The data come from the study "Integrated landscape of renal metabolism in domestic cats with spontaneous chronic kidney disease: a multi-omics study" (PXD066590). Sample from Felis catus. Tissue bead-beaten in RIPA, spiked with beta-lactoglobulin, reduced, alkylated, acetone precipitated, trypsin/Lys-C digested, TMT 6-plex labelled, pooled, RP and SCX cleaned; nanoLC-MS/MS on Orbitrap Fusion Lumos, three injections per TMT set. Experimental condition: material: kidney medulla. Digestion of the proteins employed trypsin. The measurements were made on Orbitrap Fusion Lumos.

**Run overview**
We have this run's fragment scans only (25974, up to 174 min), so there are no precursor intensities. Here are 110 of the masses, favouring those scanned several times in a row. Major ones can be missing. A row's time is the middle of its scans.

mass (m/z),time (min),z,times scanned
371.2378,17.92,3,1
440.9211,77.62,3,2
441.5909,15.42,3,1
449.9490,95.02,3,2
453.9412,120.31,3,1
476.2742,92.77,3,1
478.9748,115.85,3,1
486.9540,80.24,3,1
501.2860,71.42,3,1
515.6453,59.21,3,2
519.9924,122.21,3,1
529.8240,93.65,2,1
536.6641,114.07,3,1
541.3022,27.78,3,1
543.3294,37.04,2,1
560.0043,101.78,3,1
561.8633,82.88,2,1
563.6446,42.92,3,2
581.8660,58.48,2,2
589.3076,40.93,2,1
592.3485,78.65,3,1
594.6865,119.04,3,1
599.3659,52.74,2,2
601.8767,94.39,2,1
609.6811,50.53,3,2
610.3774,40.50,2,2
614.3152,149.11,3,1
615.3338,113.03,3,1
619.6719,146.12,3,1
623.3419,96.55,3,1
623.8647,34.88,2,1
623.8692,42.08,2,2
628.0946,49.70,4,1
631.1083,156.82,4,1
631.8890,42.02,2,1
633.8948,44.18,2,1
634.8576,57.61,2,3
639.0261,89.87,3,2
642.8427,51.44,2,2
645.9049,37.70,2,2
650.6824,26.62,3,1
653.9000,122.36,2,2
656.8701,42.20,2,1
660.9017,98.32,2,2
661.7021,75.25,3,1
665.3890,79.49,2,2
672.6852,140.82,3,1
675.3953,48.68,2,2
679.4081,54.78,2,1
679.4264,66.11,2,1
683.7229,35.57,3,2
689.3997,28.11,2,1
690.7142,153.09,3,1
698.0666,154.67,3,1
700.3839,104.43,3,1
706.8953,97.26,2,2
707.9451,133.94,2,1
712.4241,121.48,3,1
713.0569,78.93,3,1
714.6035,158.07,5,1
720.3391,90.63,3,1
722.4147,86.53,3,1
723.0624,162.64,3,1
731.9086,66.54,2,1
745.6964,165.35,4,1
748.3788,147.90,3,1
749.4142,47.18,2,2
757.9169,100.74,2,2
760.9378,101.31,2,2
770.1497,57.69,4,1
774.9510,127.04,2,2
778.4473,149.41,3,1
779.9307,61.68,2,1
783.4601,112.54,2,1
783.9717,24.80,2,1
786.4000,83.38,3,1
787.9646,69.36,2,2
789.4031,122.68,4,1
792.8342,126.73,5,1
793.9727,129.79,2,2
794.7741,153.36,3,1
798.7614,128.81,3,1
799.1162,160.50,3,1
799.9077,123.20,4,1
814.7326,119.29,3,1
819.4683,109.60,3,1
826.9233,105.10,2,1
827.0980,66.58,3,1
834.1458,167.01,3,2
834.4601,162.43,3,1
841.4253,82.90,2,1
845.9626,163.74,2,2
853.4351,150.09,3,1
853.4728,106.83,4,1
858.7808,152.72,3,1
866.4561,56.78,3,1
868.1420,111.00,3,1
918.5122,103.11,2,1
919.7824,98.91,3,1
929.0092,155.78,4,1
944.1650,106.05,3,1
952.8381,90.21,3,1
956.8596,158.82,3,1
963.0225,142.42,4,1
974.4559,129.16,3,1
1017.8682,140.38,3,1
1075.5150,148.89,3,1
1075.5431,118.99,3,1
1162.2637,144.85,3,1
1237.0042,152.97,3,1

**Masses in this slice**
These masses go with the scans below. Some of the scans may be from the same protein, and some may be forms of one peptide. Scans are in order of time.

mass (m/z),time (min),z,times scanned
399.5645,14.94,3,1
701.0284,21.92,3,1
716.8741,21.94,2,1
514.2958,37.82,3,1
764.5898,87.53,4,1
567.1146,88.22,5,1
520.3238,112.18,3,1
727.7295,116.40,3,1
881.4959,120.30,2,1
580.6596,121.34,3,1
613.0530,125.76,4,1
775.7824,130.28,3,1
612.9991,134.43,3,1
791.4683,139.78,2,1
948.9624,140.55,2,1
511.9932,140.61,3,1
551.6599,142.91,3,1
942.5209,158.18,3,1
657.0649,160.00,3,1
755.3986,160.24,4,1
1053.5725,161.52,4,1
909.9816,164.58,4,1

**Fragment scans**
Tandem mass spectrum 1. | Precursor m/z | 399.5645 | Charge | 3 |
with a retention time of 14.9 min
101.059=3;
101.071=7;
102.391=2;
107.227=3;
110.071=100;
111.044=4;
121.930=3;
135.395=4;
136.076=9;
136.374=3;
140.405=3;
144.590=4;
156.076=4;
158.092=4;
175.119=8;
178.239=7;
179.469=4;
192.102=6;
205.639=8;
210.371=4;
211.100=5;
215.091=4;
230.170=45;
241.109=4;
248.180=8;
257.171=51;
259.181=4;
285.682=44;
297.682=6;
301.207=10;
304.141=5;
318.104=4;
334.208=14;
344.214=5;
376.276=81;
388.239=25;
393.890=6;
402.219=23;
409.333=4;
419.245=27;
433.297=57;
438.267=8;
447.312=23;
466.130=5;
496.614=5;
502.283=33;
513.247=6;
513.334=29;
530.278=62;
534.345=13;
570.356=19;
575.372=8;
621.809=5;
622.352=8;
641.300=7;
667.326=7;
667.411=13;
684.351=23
Fragment assignments: H immonium 110.071; y1 376.276; b3 530.278; y2++ 257.171; tag ion 230.170; y3++ 285.682; a3 502.283; y2 513.334; b2 402.219; b5 684.351; y3 570.356; y4++ 334.208; y4 667.411; b5-NH3 667.326; Q immonium 101.071; b3-NH3 513.247; parent-NH3+++ 393.890
Putative peptide: [TMT6plex]-DGQPGHK[TMT6plex]
Match confidence: 99%

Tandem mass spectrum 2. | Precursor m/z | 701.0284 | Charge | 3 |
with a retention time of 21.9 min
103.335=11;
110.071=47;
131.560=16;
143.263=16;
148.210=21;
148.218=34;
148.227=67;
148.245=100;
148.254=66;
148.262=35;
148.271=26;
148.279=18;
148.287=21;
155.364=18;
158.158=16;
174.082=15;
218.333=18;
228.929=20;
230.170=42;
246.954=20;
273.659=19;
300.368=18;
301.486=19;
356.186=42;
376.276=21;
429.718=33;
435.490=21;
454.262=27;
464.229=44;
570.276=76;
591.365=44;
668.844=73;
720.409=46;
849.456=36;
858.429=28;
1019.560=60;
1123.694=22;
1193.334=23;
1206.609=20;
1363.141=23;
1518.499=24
Fragment assignments: b8++ 570.276; y7 1019.560; H immonium 110.071; y4 720.409; b6-H2O++ 464.229; y3 591.365; b4++ 356.186; tag ion 230.170; y5 849.456; b5++ 429.718; b5 858.429; b2 454.262; y1 376.276
Putative peptide: [TMT6plex]-SHQEFSHGLEESQK[TMT6plex]
Match confidence: 99%

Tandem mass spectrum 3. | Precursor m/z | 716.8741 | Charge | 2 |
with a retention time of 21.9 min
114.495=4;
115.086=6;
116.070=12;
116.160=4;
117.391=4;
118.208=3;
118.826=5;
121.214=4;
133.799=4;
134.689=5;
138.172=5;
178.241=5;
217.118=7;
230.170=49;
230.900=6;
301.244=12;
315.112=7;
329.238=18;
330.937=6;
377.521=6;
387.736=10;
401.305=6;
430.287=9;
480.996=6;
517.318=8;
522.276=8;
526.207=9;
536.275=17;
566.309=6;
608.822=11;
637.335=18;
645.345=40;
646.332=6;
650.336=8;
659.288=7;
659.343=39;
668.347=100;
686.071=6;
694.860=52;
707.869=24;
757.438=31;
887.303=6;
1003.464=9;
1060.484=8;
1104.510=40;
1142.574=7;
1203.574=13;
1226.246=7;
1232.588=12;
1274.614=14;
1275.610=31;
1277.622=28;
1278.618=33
Fragment assignments: tag ion 230.170; y11 1104.510; b11++ 659.343; b5-NH3 757.438; parent-H2O++ 707.869; b1 329.238; b8-NH3++ 536.275; y1 116.070; a1 301.244; b10++ 608.822; b2 430.287; y10 1003.464; b11-H2O++ 650.336; b3 517.318; int. PC[Carbamidomethyl]G 315.112; b9-NH3 1142.574; y2 217.118
Putative peptide: [TMT6plex]-VTSTRPC[Carbamidomethyl]GAGTP
Match confidence: 99%

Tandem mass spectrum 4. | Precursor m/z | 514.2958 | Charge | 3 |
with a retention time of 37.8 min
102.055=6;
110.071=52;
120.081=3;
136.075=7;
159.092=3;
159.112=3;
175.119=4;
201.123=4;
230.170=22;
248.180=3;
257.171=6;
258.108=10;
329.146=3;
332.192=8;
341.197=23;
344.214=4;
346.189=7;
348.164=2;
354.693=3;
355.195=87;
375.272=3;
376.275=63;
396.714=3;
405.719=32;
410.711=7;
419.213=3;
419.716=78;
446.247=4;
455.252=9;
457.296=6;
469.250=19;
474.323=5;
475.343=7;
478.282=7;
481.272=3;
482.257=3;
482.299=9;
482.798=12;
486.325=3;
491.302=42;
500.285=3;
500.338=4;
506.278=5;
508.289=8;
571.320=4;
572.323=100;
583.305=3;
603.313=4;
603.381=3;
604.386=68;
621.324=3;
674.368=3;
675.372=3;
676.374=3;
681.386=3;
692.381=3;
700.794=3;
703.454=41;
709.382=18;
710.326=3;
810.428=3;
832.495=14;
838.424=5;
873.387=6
Fragment assignments: b3 572.323; b4++ 355.195; b5++ 419.716; y3 604.386; y1 376.275; H immonium 110.071; y2 491.302; y4 703.454; tag ion 230.170; b6++ 469.250; b4 709.382; y5 832.495; parent-H2O+++ 508.289; b5-H2O++ 410.711; b4-H2O++ 346.189; b2 457.296; E immonium 102.055; b5 838.424; b1 344.214; a4 681.386; b8++ 583.305; a5 810.428
Putative peptide: [TMT6plex]-NLDHEVLDK[TMT6plex]
Match confidence: 99%

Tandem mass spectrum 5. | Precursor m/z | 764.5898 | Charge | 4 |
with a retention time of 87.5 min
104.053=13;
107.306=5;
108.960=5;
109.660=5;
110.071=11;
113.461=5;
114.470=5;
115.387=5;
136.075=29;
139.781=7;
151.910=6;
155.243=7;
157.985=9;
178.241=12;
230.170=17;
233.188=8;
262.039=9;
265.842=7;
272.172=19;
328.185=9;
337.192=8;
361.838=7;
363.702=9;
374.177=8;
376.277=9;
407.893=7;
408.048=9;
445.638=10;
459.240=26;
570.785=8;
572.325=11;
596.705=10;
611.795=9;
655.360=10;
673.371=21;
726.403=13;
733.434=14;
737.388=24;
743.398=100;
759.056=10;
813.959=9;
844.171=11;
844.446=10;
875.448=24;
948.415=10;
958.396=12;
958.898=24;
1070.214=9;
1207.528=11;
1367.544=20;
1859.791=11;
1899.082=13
Fragment assignments: Y immonium 136.075; b3 459.240; b7 875.448; y15++ 13C 958.898; b5 673.371; y10 1367.544; y2 272.172; tag ion 230.170; M immonium 104.053; b6-H2O 726.403; y15++ 958.396; b4 572.325; H immonium 110.071; y7 948.415; b5-H2O 655.360
Putative peptide: [TMT6plex]-GGDLTAMYTPNAEHC[Carbamidomethyl]QMMC[Carbamidomethyl]TFHPR with an M+1 precursor
Match confidence: 90%

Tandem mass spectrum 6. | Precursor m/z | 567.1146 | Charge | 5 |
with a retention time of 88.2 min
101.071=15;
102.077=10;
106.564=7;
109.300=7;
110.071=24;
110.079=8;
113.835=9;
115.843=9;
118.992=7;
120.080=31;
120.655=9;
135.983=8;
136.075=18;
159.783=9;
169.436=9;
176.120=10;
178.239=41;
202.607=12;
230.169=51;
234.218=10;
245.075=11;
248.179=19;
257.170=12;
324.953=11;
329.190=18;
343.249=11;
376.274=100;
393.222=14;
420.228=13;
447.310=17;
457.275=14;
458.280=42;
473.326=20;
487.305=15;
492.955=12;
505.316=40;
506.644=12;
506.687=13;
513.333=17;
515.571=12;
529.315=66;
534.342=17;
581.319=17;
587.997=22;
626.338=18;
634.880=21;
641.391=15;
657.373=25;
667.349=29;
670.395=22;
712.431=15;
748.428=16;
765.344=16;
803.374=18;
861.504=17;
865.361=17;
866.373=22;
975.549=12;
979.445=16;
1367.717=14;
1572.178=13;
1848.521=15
Fragment assignments: y1 376.274; b3 529.315; tag ion 230.169; b2 458.280; b4 657.373; H immonium 110.071; y16+++ 587.997; y12++ 670.395; y11++ 634.880; y17+++ 626.338; y2 513.333; Q immonium 101.071; y4 641.391; y5 712.431; y2++ 257.170; y13+++ 492.955
Putative peptide: [TMT6plex]-EVAQQAVDADVHAVGVSTLAAGHK[TMT6plex]
Match confidence: 99%

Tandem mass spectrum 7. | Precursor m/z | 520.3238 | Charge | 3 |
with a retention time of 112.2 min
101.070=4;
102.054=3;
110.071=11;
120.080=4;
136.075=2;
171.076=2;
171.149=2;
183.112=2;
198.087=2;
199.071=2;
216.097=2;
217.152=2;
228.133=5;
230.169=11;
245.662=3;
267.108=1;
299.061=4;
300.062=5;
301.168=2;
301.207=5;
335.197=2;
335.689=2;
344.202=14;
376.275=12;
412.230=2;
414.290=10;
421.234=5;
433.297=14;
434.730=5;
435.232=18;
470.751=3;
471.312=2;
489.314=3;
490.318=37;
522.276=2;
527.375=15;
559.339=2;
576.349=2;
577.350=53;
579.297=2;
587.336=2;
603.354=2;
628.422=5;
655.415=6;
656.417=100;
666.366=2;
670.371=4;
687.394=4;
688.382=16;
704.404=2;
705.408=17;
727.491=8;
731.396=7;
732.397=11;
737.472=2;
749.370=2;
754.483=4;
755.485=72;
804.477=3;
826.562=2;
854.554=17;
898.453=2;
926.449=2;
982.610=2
Fragment assignments: b4 656.417; b5 755.485; y4 577.350; y3 490.318; y5 705.408; b6 854.554; y5-NH3 688.382; b3 527.375; y5-H2O++ 344.202; y2 433.297; y1 376.275; tag ion 230.169; b2 414.290; a5 727.491; int. VQ 228.133; b1 301.207; a4 628.422; Q immonium 101.070; y5-H2O 687.394; y3++ 245.662; y6 804.477; E immonium 102.054; int. QS-H2O 198.087; y2++ 217.152; int. QS 216.097; y4-H2O 559.339; a6 826.562; b5-H2O 737.472; b7 982.610
Putative peptide: [TMT6plex]-ALLEVVQSGGK[TMT6plex]
Match confidence: 99%

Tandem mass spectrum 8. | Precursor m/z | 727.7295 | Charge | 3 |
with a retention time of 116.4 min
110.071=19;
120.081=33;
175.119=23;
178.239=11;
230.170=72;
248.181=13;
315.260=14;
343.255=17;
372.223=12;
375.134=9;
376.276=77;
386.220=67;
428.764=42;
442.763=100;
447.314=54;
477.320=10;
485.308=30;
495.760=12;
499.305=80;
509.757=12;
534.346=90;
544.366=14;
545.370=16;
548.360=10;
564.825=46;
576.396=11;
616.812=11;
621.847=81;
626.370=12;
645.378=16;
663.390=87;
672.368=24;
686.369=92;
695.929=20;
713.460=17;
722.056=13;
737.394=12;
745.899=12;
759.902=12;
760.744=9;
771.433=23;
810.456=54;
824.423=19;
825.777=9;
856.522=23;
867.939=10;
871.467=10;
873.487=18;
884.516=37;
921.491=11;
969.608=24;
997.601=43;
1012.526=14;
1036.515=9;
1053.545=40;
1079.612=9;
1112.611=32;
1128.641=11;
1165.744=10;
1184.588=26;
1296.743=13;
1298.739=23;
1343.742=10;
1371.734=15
Fragment assignments: b6++ 442.763; b10++ 686.369; y3 534.346; y4 663.390; b9++ 621.847; b7++ 499.305; y1 376.276; tag ion 230.170; b5++ 386.220; y5 810.456; y2 447.314; b8++ 564.825; b7 997.601; y7 1053.545; b6 884.516; F immonium 120.081; y8 1184.588; a7 969.608; b5 771.433; a6 856.522; b12++ 824.423; y4-H2O 645.378; b10 1371.734; parent-NH3+++ 722.056; b11++ 759.902; y6-H2O 921.491; b8 1128.641; a10 1343.742; b13++ 867.939; y7-NH3 1036.515; int. MNE 375.134
Putative peptide: [TMT6plex]-RGEAQLLMNEFESAK[TMT6plex]
Match confidence: 99%

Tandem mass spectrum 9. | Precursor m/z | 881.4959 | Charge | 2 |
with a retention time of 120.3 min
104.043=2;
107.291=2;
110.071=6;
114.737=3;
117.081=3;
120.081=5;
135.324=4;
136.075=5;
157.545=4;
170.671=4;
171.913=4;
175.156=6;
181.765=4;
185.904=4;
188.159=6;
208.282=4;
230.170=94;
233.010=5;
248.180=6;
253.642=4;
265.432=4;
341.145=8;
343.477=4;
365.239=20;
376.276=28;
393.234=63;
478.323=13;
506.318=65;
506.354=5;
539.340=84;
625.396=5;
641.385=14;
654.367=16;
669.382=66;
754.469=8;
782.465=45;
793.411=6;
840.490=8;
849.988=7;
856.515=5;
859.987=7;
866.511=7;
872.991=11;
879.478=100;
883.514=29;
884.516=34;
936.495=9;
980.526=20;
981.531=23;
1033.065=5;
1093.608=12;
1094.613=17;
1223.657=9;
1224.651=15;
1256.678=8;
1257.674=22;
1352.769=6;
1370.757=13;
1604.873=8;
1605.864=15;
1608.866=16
Fragment assignments: y5 879.478; tag ion 230.170; y2 539.340; b3 669.382; b2 506.318; b1 393.234; b4 782.465; b5 883.514; y1 376.276; y6 13C 981.531; y6 980.526; a1 365.239; y3 654.367; a3 641.385; a2 478.323; y7 1093.608; parent-NH3++ 872.991; b8 1223.657; int. PQD 341.145; y8 1256.678; a4 754.469; Y immonium 136.075
Putative peptide: [TMT6plex]-YLYLTPQDYK[TMT6plex]
Match confidence: 99%

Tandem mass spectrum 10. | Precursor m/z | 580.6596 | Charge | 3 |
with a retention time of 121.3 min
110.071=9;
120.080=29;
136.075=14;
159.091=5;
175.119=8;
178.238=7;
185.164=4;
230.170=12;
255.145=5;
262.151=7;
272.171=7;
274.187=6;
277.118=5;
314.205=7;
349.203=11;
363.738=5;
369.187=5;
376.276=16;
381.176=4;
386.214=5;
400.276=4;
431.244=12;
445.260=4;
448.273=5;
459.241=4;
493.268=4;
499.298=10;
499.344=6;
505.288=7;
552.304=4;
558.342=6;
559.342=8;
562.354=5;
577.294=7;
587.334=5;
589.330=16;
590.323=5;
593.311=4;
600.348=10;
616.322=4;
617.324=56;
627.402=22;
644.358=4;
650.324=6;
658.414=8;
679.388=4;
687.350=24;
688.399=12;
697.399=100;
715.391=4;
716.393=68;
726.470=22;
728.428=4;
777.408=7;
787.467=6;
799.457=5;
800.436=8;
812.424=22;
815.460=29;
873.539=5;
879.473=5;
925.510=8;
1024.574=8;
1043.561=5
Fragment assignments: y6 697.399; b5 716.393; b4 617.324; b6 815.460; y7 812.424; a4 589.330; b3 431.244; tag ion 230.170; a5 688.399; y6++ 349.203; y5 600.348; y4 499.298; y8 925.510; y9 1024.574; y1 175.119; y2 272.171; a6 787.467; y2-NH3 255.145; W immonium 159.091; y3-NH3 369.187; y3 386.214; y6-H2O 679.388
Putative peptide: [TMT6plex]-GGSWVVIDPTINPR
Match confidence: 99%

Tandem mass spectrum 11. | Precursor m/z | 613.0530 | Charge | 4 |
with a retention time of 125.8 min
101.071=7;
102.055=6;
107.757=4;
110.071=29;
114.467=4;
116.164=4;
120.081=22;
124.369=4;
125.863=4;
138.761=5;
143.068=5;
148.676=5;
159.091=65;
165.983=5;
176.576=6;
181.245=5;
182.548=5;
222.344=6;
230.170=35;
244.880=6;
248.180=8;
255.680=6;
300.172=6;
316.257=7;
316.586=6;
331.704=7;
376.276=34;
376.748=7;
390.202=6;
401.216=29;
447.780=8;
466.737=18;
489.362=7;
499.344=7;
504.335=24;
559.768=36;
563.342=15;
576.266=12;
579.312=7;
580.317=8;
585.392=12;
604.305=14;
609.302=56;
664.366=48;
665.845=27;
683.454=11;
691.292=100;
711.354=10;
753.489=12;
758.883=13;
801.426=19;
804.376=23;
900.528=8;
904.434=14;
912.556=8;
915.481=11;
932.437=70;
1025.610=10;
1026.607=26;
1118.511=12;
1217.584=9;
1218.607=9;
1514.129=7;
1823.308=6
Fragment assignments: b4 691.292; b6 932.437; W immonium 159.091; y8++ 609.302; y3 664.366; y7++ 559.768; tag ion 230.170; y1 376.276; H immonium 110.071; y4++ 401.216; y9++ 665.845; y2 504.335; b5 804.376; y4 801.426; y5++ 466.737; a6 904.434; y10++ 758.883; b3 576.266; b7 1118.511; Q immonium 101.071; int. WL 300.172; b1 390.202; E immonium 102.055
Putative peptide: [TMT6plex]-C[Carbamidomethyl]GEDLQWLVGEMHC[Carbamidomethyl]QK[TMT6plex] with an M+1 precursor
Match confidence: 99%

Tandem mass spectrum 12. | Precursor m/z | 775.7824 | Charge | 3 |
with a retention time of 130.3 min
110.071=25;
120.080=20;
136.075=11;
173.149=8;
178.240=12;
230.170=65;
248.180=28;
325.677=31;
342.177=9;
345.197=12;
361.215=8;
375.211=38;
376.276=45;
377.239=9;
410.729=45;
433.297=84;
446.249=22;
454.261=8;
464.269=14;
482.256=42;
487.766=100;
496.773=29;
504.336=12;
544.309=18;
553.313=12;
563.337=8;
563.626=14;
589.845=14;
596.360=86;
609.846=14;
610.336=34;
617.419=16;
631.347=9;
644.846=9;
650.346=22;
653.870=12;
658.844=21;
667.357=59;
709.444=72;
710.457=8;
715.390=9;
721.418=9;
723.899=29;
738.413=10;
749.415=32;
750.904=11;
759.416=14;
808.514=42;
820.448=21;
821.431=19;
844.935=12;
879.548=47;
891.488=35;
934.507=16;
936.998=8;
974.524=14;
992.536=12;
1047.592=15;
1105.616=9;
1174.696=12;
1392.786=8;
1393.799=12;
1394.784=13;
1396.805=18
Fragment assignments: b8-H2O++ 487.766; y3 596.360; y2 433.297; y4 709.444; tag ion 230.170; b11++ 667.357; y6 879.548; y1 376.276; b6++ 410.729; y5 808.514; b2 482.256; b5++ 375.211; b7 891.488; b10++ 610.336; b5 749.415; b4++ 325.677; b8++ 496.773; b12++ 723.899; H immonium 110.071; b7++ 446.249; b4 650.346; b11-NH3++ 658.844; b6 820.448; b9-H2O++ 544.309; b8-H2O 974.524; b13++ 759.416; b9++ 553.313; b1 345.197; b8 992.536; Y immonium 136.075; b13-NH3++ 750.904; a5 721.418; b9 1105.616; b12-NH3++ 715.390; int. LNN 342.177; a2 454.261
Putative peptide: [TMT6plex]-DHPAVAATLNNLAVLYGK[TMT6plex]
Match confidence: 99%

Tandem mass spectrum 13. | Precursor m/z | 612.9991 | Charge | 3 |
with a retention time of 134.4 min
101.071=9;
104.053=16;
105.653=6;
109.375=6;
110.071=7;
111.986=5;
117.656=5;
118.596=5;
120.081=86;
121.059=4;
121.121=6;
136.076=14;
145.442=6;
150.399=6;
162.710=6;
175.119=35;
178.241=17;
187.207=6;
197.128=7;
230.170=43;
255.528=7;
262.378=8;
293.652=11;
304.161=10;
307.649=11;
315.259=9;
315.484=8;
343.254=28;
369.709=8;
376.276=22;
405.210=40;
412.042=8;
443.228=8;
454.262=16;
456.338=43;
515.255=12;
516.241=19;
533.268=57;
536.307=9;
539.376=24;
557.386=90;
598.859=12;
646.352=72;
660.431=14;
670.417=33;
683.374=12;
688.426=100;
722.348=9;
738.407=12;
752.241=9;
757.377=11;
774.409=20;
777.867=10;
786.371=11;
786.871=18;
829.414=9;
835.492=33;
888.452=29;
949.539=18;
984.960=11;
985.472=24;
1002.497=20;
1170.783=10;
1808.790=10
Fragment assignments: b4 688.426; b3 557.386; F immonium 120.081; y5 646.352; y4 533.268; tag ion 230.170; b2 456.338; y3 405.210; y1 175.119; b5 835.492; b4-H2O 670.417; y7 888.452; b1 343.254; y8-NH3 985.472; b3-H2O 539.376; y6 774.409; y8 1002.497; y4-NH3 516.241; b6 949.539; M immonium 104.053; a4 660.431; y4-H2O 515.255; y6-NH3 757.377; y2 304.161; a1 315.259; Q immonium 101.071
Putative peptide: [TMT6plex]-LLTMFNNQLQTER
Match confidence: 99%

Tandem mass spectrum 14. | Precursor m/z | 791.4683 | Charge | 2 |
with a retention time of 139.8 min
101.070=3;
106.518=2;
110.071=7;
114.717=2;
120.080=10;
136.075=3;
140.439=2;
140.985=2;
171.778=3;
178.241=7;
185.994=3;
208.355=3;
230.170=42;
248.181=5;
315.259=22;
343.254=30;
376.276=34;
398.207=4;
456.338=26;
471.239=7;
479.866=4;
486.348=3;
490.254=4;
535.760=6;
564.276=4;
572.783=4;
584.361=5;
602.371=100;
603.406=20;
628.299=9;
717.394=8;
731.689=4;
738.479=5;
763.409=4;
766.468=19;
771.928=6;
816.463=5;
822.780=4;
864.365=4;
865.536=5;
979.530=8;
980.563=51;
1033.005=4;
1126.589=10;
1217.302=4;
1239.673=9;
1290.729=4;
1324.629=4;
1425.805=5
Fragment assignments: y3 602.371; b6 980.563; tag ion 230.170; y1 376.276; b1 343.254; b2 456.338; a1 315.259; b3 603.406; b4 766.468; F immonium 120.080; y7 1126.589; y8 1239.673; y4 717.394; y6 979.530; y3-H2O 584.361; y5 816.463; b5 865.536; Y immonium 136.075
Putative peptide: [TMT6plex]-ILFYVDPEK[TMT6plex]
Match confidence: 99%

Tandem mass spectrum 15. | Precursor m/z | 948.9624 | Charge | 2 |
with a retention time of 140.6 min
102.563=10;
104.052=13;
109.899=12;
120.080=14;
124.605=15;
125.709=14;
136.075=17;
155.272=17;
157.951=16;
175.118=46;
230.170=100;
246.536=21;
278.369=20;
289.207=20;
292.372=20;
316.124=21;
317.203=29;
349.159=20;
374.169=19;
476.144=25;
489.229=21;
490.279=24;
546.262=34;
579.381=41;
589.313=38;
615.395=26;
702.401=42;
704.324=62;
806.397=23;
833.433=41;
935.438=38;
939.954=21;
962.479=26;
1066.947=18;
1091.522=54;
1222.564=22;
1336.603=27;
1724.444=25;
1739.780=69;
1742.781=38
Fragment assignments: tag ion 230.170; b9 1091.522; y1 175.118; b6 702.401; b7 833.433; b5 589.313; y8 935.438; b1 317.203; b11 1336.603; b8 962.479; y4 490.279; y7 806.397; b10 1222.564; parent-H2O++ 939.954; a1 289.207; M immonium 104.052
Putative peptide: [TMT6plex]-STGGGLMEEMNAMLAR
Match confidence: 99%

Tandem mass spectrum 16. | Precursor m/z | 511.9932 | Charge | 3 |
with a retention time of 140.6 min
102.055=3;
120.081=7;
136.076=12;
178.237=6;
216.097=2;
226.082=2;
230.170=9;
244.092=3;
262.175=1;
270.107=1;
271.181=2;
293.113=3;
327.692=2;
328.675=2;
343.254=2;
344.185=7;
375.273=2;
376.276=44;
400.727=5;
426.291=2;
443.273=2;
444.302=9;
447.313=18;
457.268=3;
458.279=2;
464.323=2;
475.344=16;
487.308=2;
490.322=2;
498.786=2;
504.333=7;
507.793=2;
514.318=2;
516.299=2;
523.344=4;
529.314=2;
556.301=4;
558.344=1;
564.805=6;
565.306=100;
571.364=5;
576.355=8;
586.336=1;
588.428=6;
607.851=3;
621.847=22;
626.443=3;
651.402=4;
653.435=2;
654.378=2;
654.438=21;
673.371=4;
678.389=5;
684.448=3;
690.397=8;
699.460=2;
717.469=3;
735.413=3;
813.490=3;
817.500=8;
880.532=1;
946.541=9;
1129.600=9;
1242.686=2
Fragment assignments: y1 376.276; b4 654.438; y2 475.344; Y immonium 136.076; b6 946.541; tag ion 230.170; b2 444.302; b5 817.500; y3 588.428; b3-H2O 523.344; E immonium 102.055; y4 717.469; a4 626.443; b1 343.254; b2-H2O 426.291; y4-H2O 699.460; y5 880.532
Putative peptide: [TMT6plex]-LTPLYELVK[TMT6plex]
Match confidence: 99%

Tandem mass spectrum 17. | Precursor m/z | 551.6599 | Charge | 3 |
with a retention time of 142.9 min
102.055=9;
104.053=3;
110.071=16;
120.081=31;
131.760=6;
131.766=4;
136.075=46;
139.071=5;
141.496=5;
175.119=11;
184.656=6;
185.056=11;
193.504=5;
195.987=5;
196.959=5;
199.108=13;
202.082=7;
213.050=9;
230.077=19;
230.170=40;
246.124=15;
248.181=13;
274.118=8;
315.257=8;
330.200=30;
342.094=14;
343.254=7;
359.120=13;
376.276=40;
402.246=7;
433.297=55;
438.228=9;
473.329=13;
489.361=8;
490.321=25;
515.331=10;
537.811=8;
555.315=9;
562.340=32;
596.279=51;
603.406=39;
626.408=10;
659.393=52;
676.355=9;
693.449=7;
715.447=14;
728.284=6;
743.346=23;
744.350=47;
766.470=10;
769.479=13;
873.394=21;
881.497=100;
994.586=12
Fragment assignments: b5 881.497; y2 433.297; y4 659.393; Y immonium 136.075; tag ion 230.170; y1 376.276; b3 603.406; y3 562.340; F immonium 120.081; y4++ 330.200; b2 490.321; b6 994.586; b4 766.470; E immonium 102.055; a1 315.257; b1 343.254
Putative peptide: [TMT6plex]-LFLYDLPEGK[TMT6plex]
Match confidence: 99%

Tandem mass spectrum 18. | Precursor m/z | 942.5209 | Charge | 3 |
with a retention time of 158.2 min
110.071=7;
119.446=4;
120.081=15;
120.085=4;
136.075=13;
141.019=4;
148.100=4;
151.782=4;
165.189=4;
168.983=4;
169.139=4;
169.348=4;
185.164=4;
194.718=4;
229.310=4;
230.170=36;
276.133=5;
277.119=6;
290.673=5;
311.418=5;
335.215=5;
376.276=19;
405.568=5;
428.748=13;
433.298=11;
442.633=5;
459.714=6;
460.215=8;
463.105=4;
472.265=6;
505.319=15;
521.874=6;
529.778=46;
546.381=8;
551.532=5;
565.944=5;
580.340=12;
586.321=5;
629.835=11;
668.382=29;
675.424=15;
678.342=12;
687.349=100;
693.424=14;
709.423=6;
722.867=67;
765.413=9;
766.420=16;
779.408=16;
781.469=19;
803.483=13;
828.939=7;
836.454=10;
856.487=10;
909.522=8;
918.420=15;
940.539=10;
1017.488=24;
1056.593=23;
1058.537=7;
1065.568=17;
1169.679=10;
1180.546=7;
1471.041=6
Fragment assignments: b10++ 687.349; b11++ 722.867; b7++ 529.778; tag ion 230.170; y3 668.382; y6 1056.593; y1 376.276; y4 781.469; b12++ 779.408; F immonium 120.081; y2 505.319; b4 693.424; Y immonium 136.075; b5++ 428.748; b10-H2O++ 678.342; b3 580.340; b9++ 629.835; y7 1169.679; b5 856.487; y5 909.522; b7 1058.537; b13++ 828.939; H immonium 110.071; b6++ 472.265; b8++ 586.321; int. FQ 276.133; b3++ 290.673
Putative peptide: [TMT6plex]-VNHLYSDLSDALVIFQLYEK[TMT6plex]
Match confidence: 99%

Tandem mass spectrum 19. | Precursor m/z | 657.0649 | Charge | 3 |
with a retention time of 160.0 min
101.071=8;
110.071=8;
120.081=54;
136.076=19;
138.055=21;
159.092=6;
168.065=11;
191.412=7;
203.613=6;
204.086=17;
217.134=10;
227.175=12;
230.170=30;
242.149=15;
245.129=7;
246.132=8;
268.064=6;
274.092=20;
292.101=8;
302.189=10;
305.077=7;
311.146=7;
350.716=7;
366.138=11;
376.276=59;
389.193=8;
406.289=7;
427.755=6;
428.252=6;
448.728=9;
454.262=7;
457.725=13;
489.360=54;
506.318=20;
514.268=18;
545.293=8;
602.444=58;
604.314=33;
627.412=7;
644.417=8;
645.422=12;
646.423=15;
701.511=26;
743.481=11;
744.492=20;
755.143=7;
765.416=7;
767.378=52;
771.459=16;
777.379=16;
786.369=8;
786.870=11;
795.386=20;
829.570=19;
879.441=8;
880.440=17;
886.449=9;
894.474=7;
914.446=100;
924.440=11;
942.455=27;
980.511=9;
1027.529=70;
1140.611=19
Fragment assignments: b6 914.446; b7 1027.529; y1 376.276; y3 602.444; F immonium 120.081; y2 489.360; b5 767.378; b4 604.314; tag ion 230.170; y4 701.511; b8 1140.611; Y immonium 136.076; y5 829.570; int. LQ 242.149; int. LL 227.175; a6 886.449; Q immonium 101.071
Putative peptide: [TMT6plex]-TASDYFLLQVLLK[TMT6plex]
Match confidence: 99%

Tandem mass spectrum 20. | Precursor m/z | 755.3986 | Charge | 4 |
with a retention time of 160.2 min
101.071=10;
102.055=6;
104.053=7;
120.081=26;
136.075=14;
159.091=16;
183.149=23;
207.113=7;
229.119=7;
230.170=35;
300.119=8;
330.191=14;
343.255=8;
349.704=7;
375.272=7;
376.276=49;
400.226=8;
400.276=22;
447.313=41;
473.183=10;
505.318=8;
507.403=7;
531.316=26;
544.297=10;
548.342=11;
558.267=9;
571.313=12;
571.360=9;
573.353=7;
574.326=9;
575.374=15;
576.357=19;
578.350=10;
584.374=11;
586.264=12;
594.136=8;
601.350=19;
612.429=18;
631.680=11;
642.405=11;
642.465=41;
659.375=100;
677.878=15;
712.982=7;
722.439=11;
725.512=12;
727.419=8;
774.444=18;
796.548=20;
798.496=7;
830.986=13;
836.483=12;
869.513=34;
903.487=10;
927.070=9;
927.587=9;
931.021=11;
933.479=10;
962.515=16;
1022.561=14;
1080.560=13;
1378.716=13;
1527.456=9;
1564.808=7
Fragment assignments: b4 659.375; y1 376.276; y2 447.313; tag ion 230.170; b6 869.513; b3 531.316; F immonium 120.081; b2 400.276; W immonium 159.091; y3 575.374; y6 1022.561; int. PTC[Carbamidomethyl]NI 586.264; y5 836.483; y4 722.439; Q immonium 101.071; int. PTC[Carbamidomethyl]N 473.183; y10 1564.808; M immonium 104.053
Putative peptide: [TMT6plex]-GIMQPIPTC[Carbamidomethyl]NIWDQIWNFQAK[TMT6plex]
Match confidence: 99%

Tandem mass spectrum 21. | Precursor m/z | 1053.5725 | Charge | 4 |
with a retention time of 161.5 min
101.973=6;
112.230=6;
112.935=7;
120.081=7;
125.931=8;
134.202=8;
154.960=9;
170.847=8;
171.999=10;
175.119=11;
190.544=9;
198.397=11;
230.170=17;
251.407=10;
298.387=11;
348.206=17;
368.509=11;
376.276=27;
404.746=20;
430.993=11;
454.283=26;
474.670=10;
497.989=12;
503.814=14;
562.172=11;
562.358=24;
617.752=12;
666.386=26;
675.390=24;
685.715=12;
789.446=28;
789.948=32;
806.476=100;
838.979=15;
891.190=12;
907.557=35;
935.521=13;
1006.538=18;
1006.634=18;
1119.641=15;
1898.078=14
Fragment assignments: y4 806.476; b6 907.557; b12++ 13C 789.948; b12++ 789.446; y1 376.276; b10-H2O++ 666.386; b6++ 454.283; y2 562.358; b10++ 675.390; b5++ 404.746; b7 1006.634; b4++ 348.206; tag ion 230.170; b13++ 838.979; y7 1119.641; b7++ 503.814; y5 935.521; F immonium 120.081
Putative peptide: [TMT6plex]-SHQLLVVQNTVEVAQFINNNPEFLQLAEPFWK[TMT6plex]
Match confidence: 90%

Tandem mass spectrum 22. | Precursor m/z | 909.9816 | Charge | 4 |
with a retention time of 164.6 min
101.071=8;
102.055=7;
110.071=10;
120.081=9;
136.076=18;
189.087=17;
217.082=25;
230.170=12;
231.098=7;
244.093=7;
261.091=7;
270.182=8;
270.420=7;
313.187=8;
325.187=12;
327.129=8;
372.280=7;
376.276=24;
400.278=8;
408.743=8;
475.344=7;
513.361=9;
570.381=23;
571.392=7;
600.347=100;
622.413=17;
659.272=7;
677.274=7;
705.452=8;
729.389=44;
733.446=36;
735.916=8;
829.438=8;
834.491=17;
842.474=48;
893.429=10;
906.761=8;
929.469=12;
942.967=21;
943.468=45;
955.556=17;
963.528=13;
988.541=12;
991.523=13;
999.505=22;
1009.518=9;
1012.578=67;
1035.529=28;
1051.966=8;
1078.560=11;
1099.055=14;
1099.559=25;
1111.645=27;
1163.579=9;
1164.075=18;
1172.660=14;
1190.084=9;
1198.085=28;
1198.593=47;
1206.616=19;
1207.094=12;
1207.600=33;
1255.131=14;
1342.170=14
Fragment assignments: y5 600.347; y9 1012.578; y7 842.474; b22-H2O++ 13C 1198.593; b17++ 13C 943.468; y6 729.389; b22++ 13C 1207.600; b22-H2O++ 1198.085; y10 1111.645; b20++ 13C 1099.559; b2 217.082; b18++ 999.505; b17++ 942.967; b21++ 13C 1164.075; y8 955.556; a2 189.087; b20++ 1099.055; b23-NH3++ 1255.131; y22++ 1172.660; b22++ 1207.094; int. PIN 325.187; H immonium 110.071; b16++ 893.429; F immonium 120.081; b21++ 1163.579; int. GVL 270.182; Q immonium 101.071; int. LAQ 313.187; b6-H2O 659.272; int. ET 231.098; b6 677.274; int. EN 244.093; E immonium 102.055; int. EM 261.091
Putative peptide: SEMETVFLENLRHAAGVLAQESLVGLLEPINTR
Match confidence: 90%

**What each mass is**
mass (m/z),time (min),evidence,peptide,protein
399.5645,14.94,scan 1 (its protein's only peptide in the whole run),[TMT6plex]-DGQPGHK[TMT6plex],COL1A2 (rests on one peptide)
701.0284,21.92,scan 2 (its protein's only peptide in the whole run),[TMT6plex]-SHQEFSHGLEESQK[TMT6plex],CLRN3 (rests on one peptide)
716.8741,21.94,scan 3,[TMT6plex]-VTSTRPC[Carbamidomethyl]GAGTP,Complement component C7 (A0ABI7YWA4)
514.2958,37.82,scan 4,[TMT6plex]-NLDHEVLDK[TMT6plex],SULT1C4
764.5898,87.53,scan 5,[TMT6plex]-GGDLTAMYTPNAEHC[Carbamidomethyl]QMMC[Carbamidomethyl]TFHPR with an M+1 precursor,KLKB1
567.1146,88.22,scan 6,[TMT6plex]-EVAQQAVDADVHAVGVSTLAAGHK[TMT6plex],MMUT
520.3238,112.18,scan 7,[TMT6plex]-ALLEVVQSGGK[TMT6plex],PSMA7
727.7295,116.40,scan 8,[TMT6plex]-RGEAQLLMNEFESAK[TMT6plex],FKBP5
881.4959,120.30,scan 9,[TMT6plex]-YLYLTPQDYK[TMT6plex],ACACA
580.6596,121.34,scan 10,[TMT6plex]-GGSWVVIDPTINPR,ACACA
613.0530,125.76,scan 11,[TMT6plex]-C[Carbamidomethyl]GEDLQWLVGEMHC[Carbamidomethyl]QK[TMT6plex] with an M+1 precursor,Complement component C7 (A0ABI7YWA4)
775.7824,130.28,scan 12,[TMT6plex]-DHPAVAATLNNLAVLYGK[TMT6plex],KLC4
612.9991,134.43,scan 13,[TMT6plex]-LLTMFNNQLQTER,DPEP1
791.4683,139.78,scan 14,[TMT6plex]-ILFYVDPEK[TMT6plex],Complement component C7 (A0ABI7YWA4)
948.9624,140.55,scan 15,[TMT6plex]-STGGGLMEEMNAMLAR,VASP
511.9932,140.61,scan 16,[TMT6plex]-LTPLYELVK[TMT6plex],Complement component C7 (A0ABI7YWA4)
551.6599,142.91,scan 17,[TMT6plex]-LFLYDLPEGK[TMT6plex],CDC42BPB
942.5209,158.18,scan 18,[TMT6plex]-VNHLYSDLSDALVIFQLYEK[TMT6plex],LCP1
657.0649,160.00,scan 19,[TMT6plex]-TASDYFLLQVLLK[TMT6plex],SAE1
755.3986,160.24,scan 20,[TMT6plex]-GIMQPIPTC[Carbamidomethyl]NIWDQIWNFQAK[TMT6plex],SULT1C4
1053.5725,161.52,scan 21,[TMT6plex]-SHQLLVVQNTVEVAQFINNNPEFLQLAEPFWK[TMT6plex],Complement component C7 (A0ABI7YWA4)
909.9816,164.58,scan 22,SEMETVFLENLRHAAGVLAQESLVGLLEPINTR,HYI

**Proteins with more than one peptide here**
- Scans 3, 11, 14, 16 and 21: 5 peptides of Complement component C7 (C7, A0ABI7YWA4). These scans cover residues 268-299, 336-344, 442-450, 663-678 and 882-893 of its 893 residues.
- Scans 4 and 20: 2 peptides of Sulfotransferase (SULT1C4, A0ABI7VZS8). These scans cover residues 24-44 and 221-229 of its 303 residues.
- Scans 9 and 10: 2 peptides of Acetyl-CoA carboxylase 1 (ACACA, A0ABI8ACI9). These scans cover residues 1789-1798 and 2129-2142 of its 2385 residues.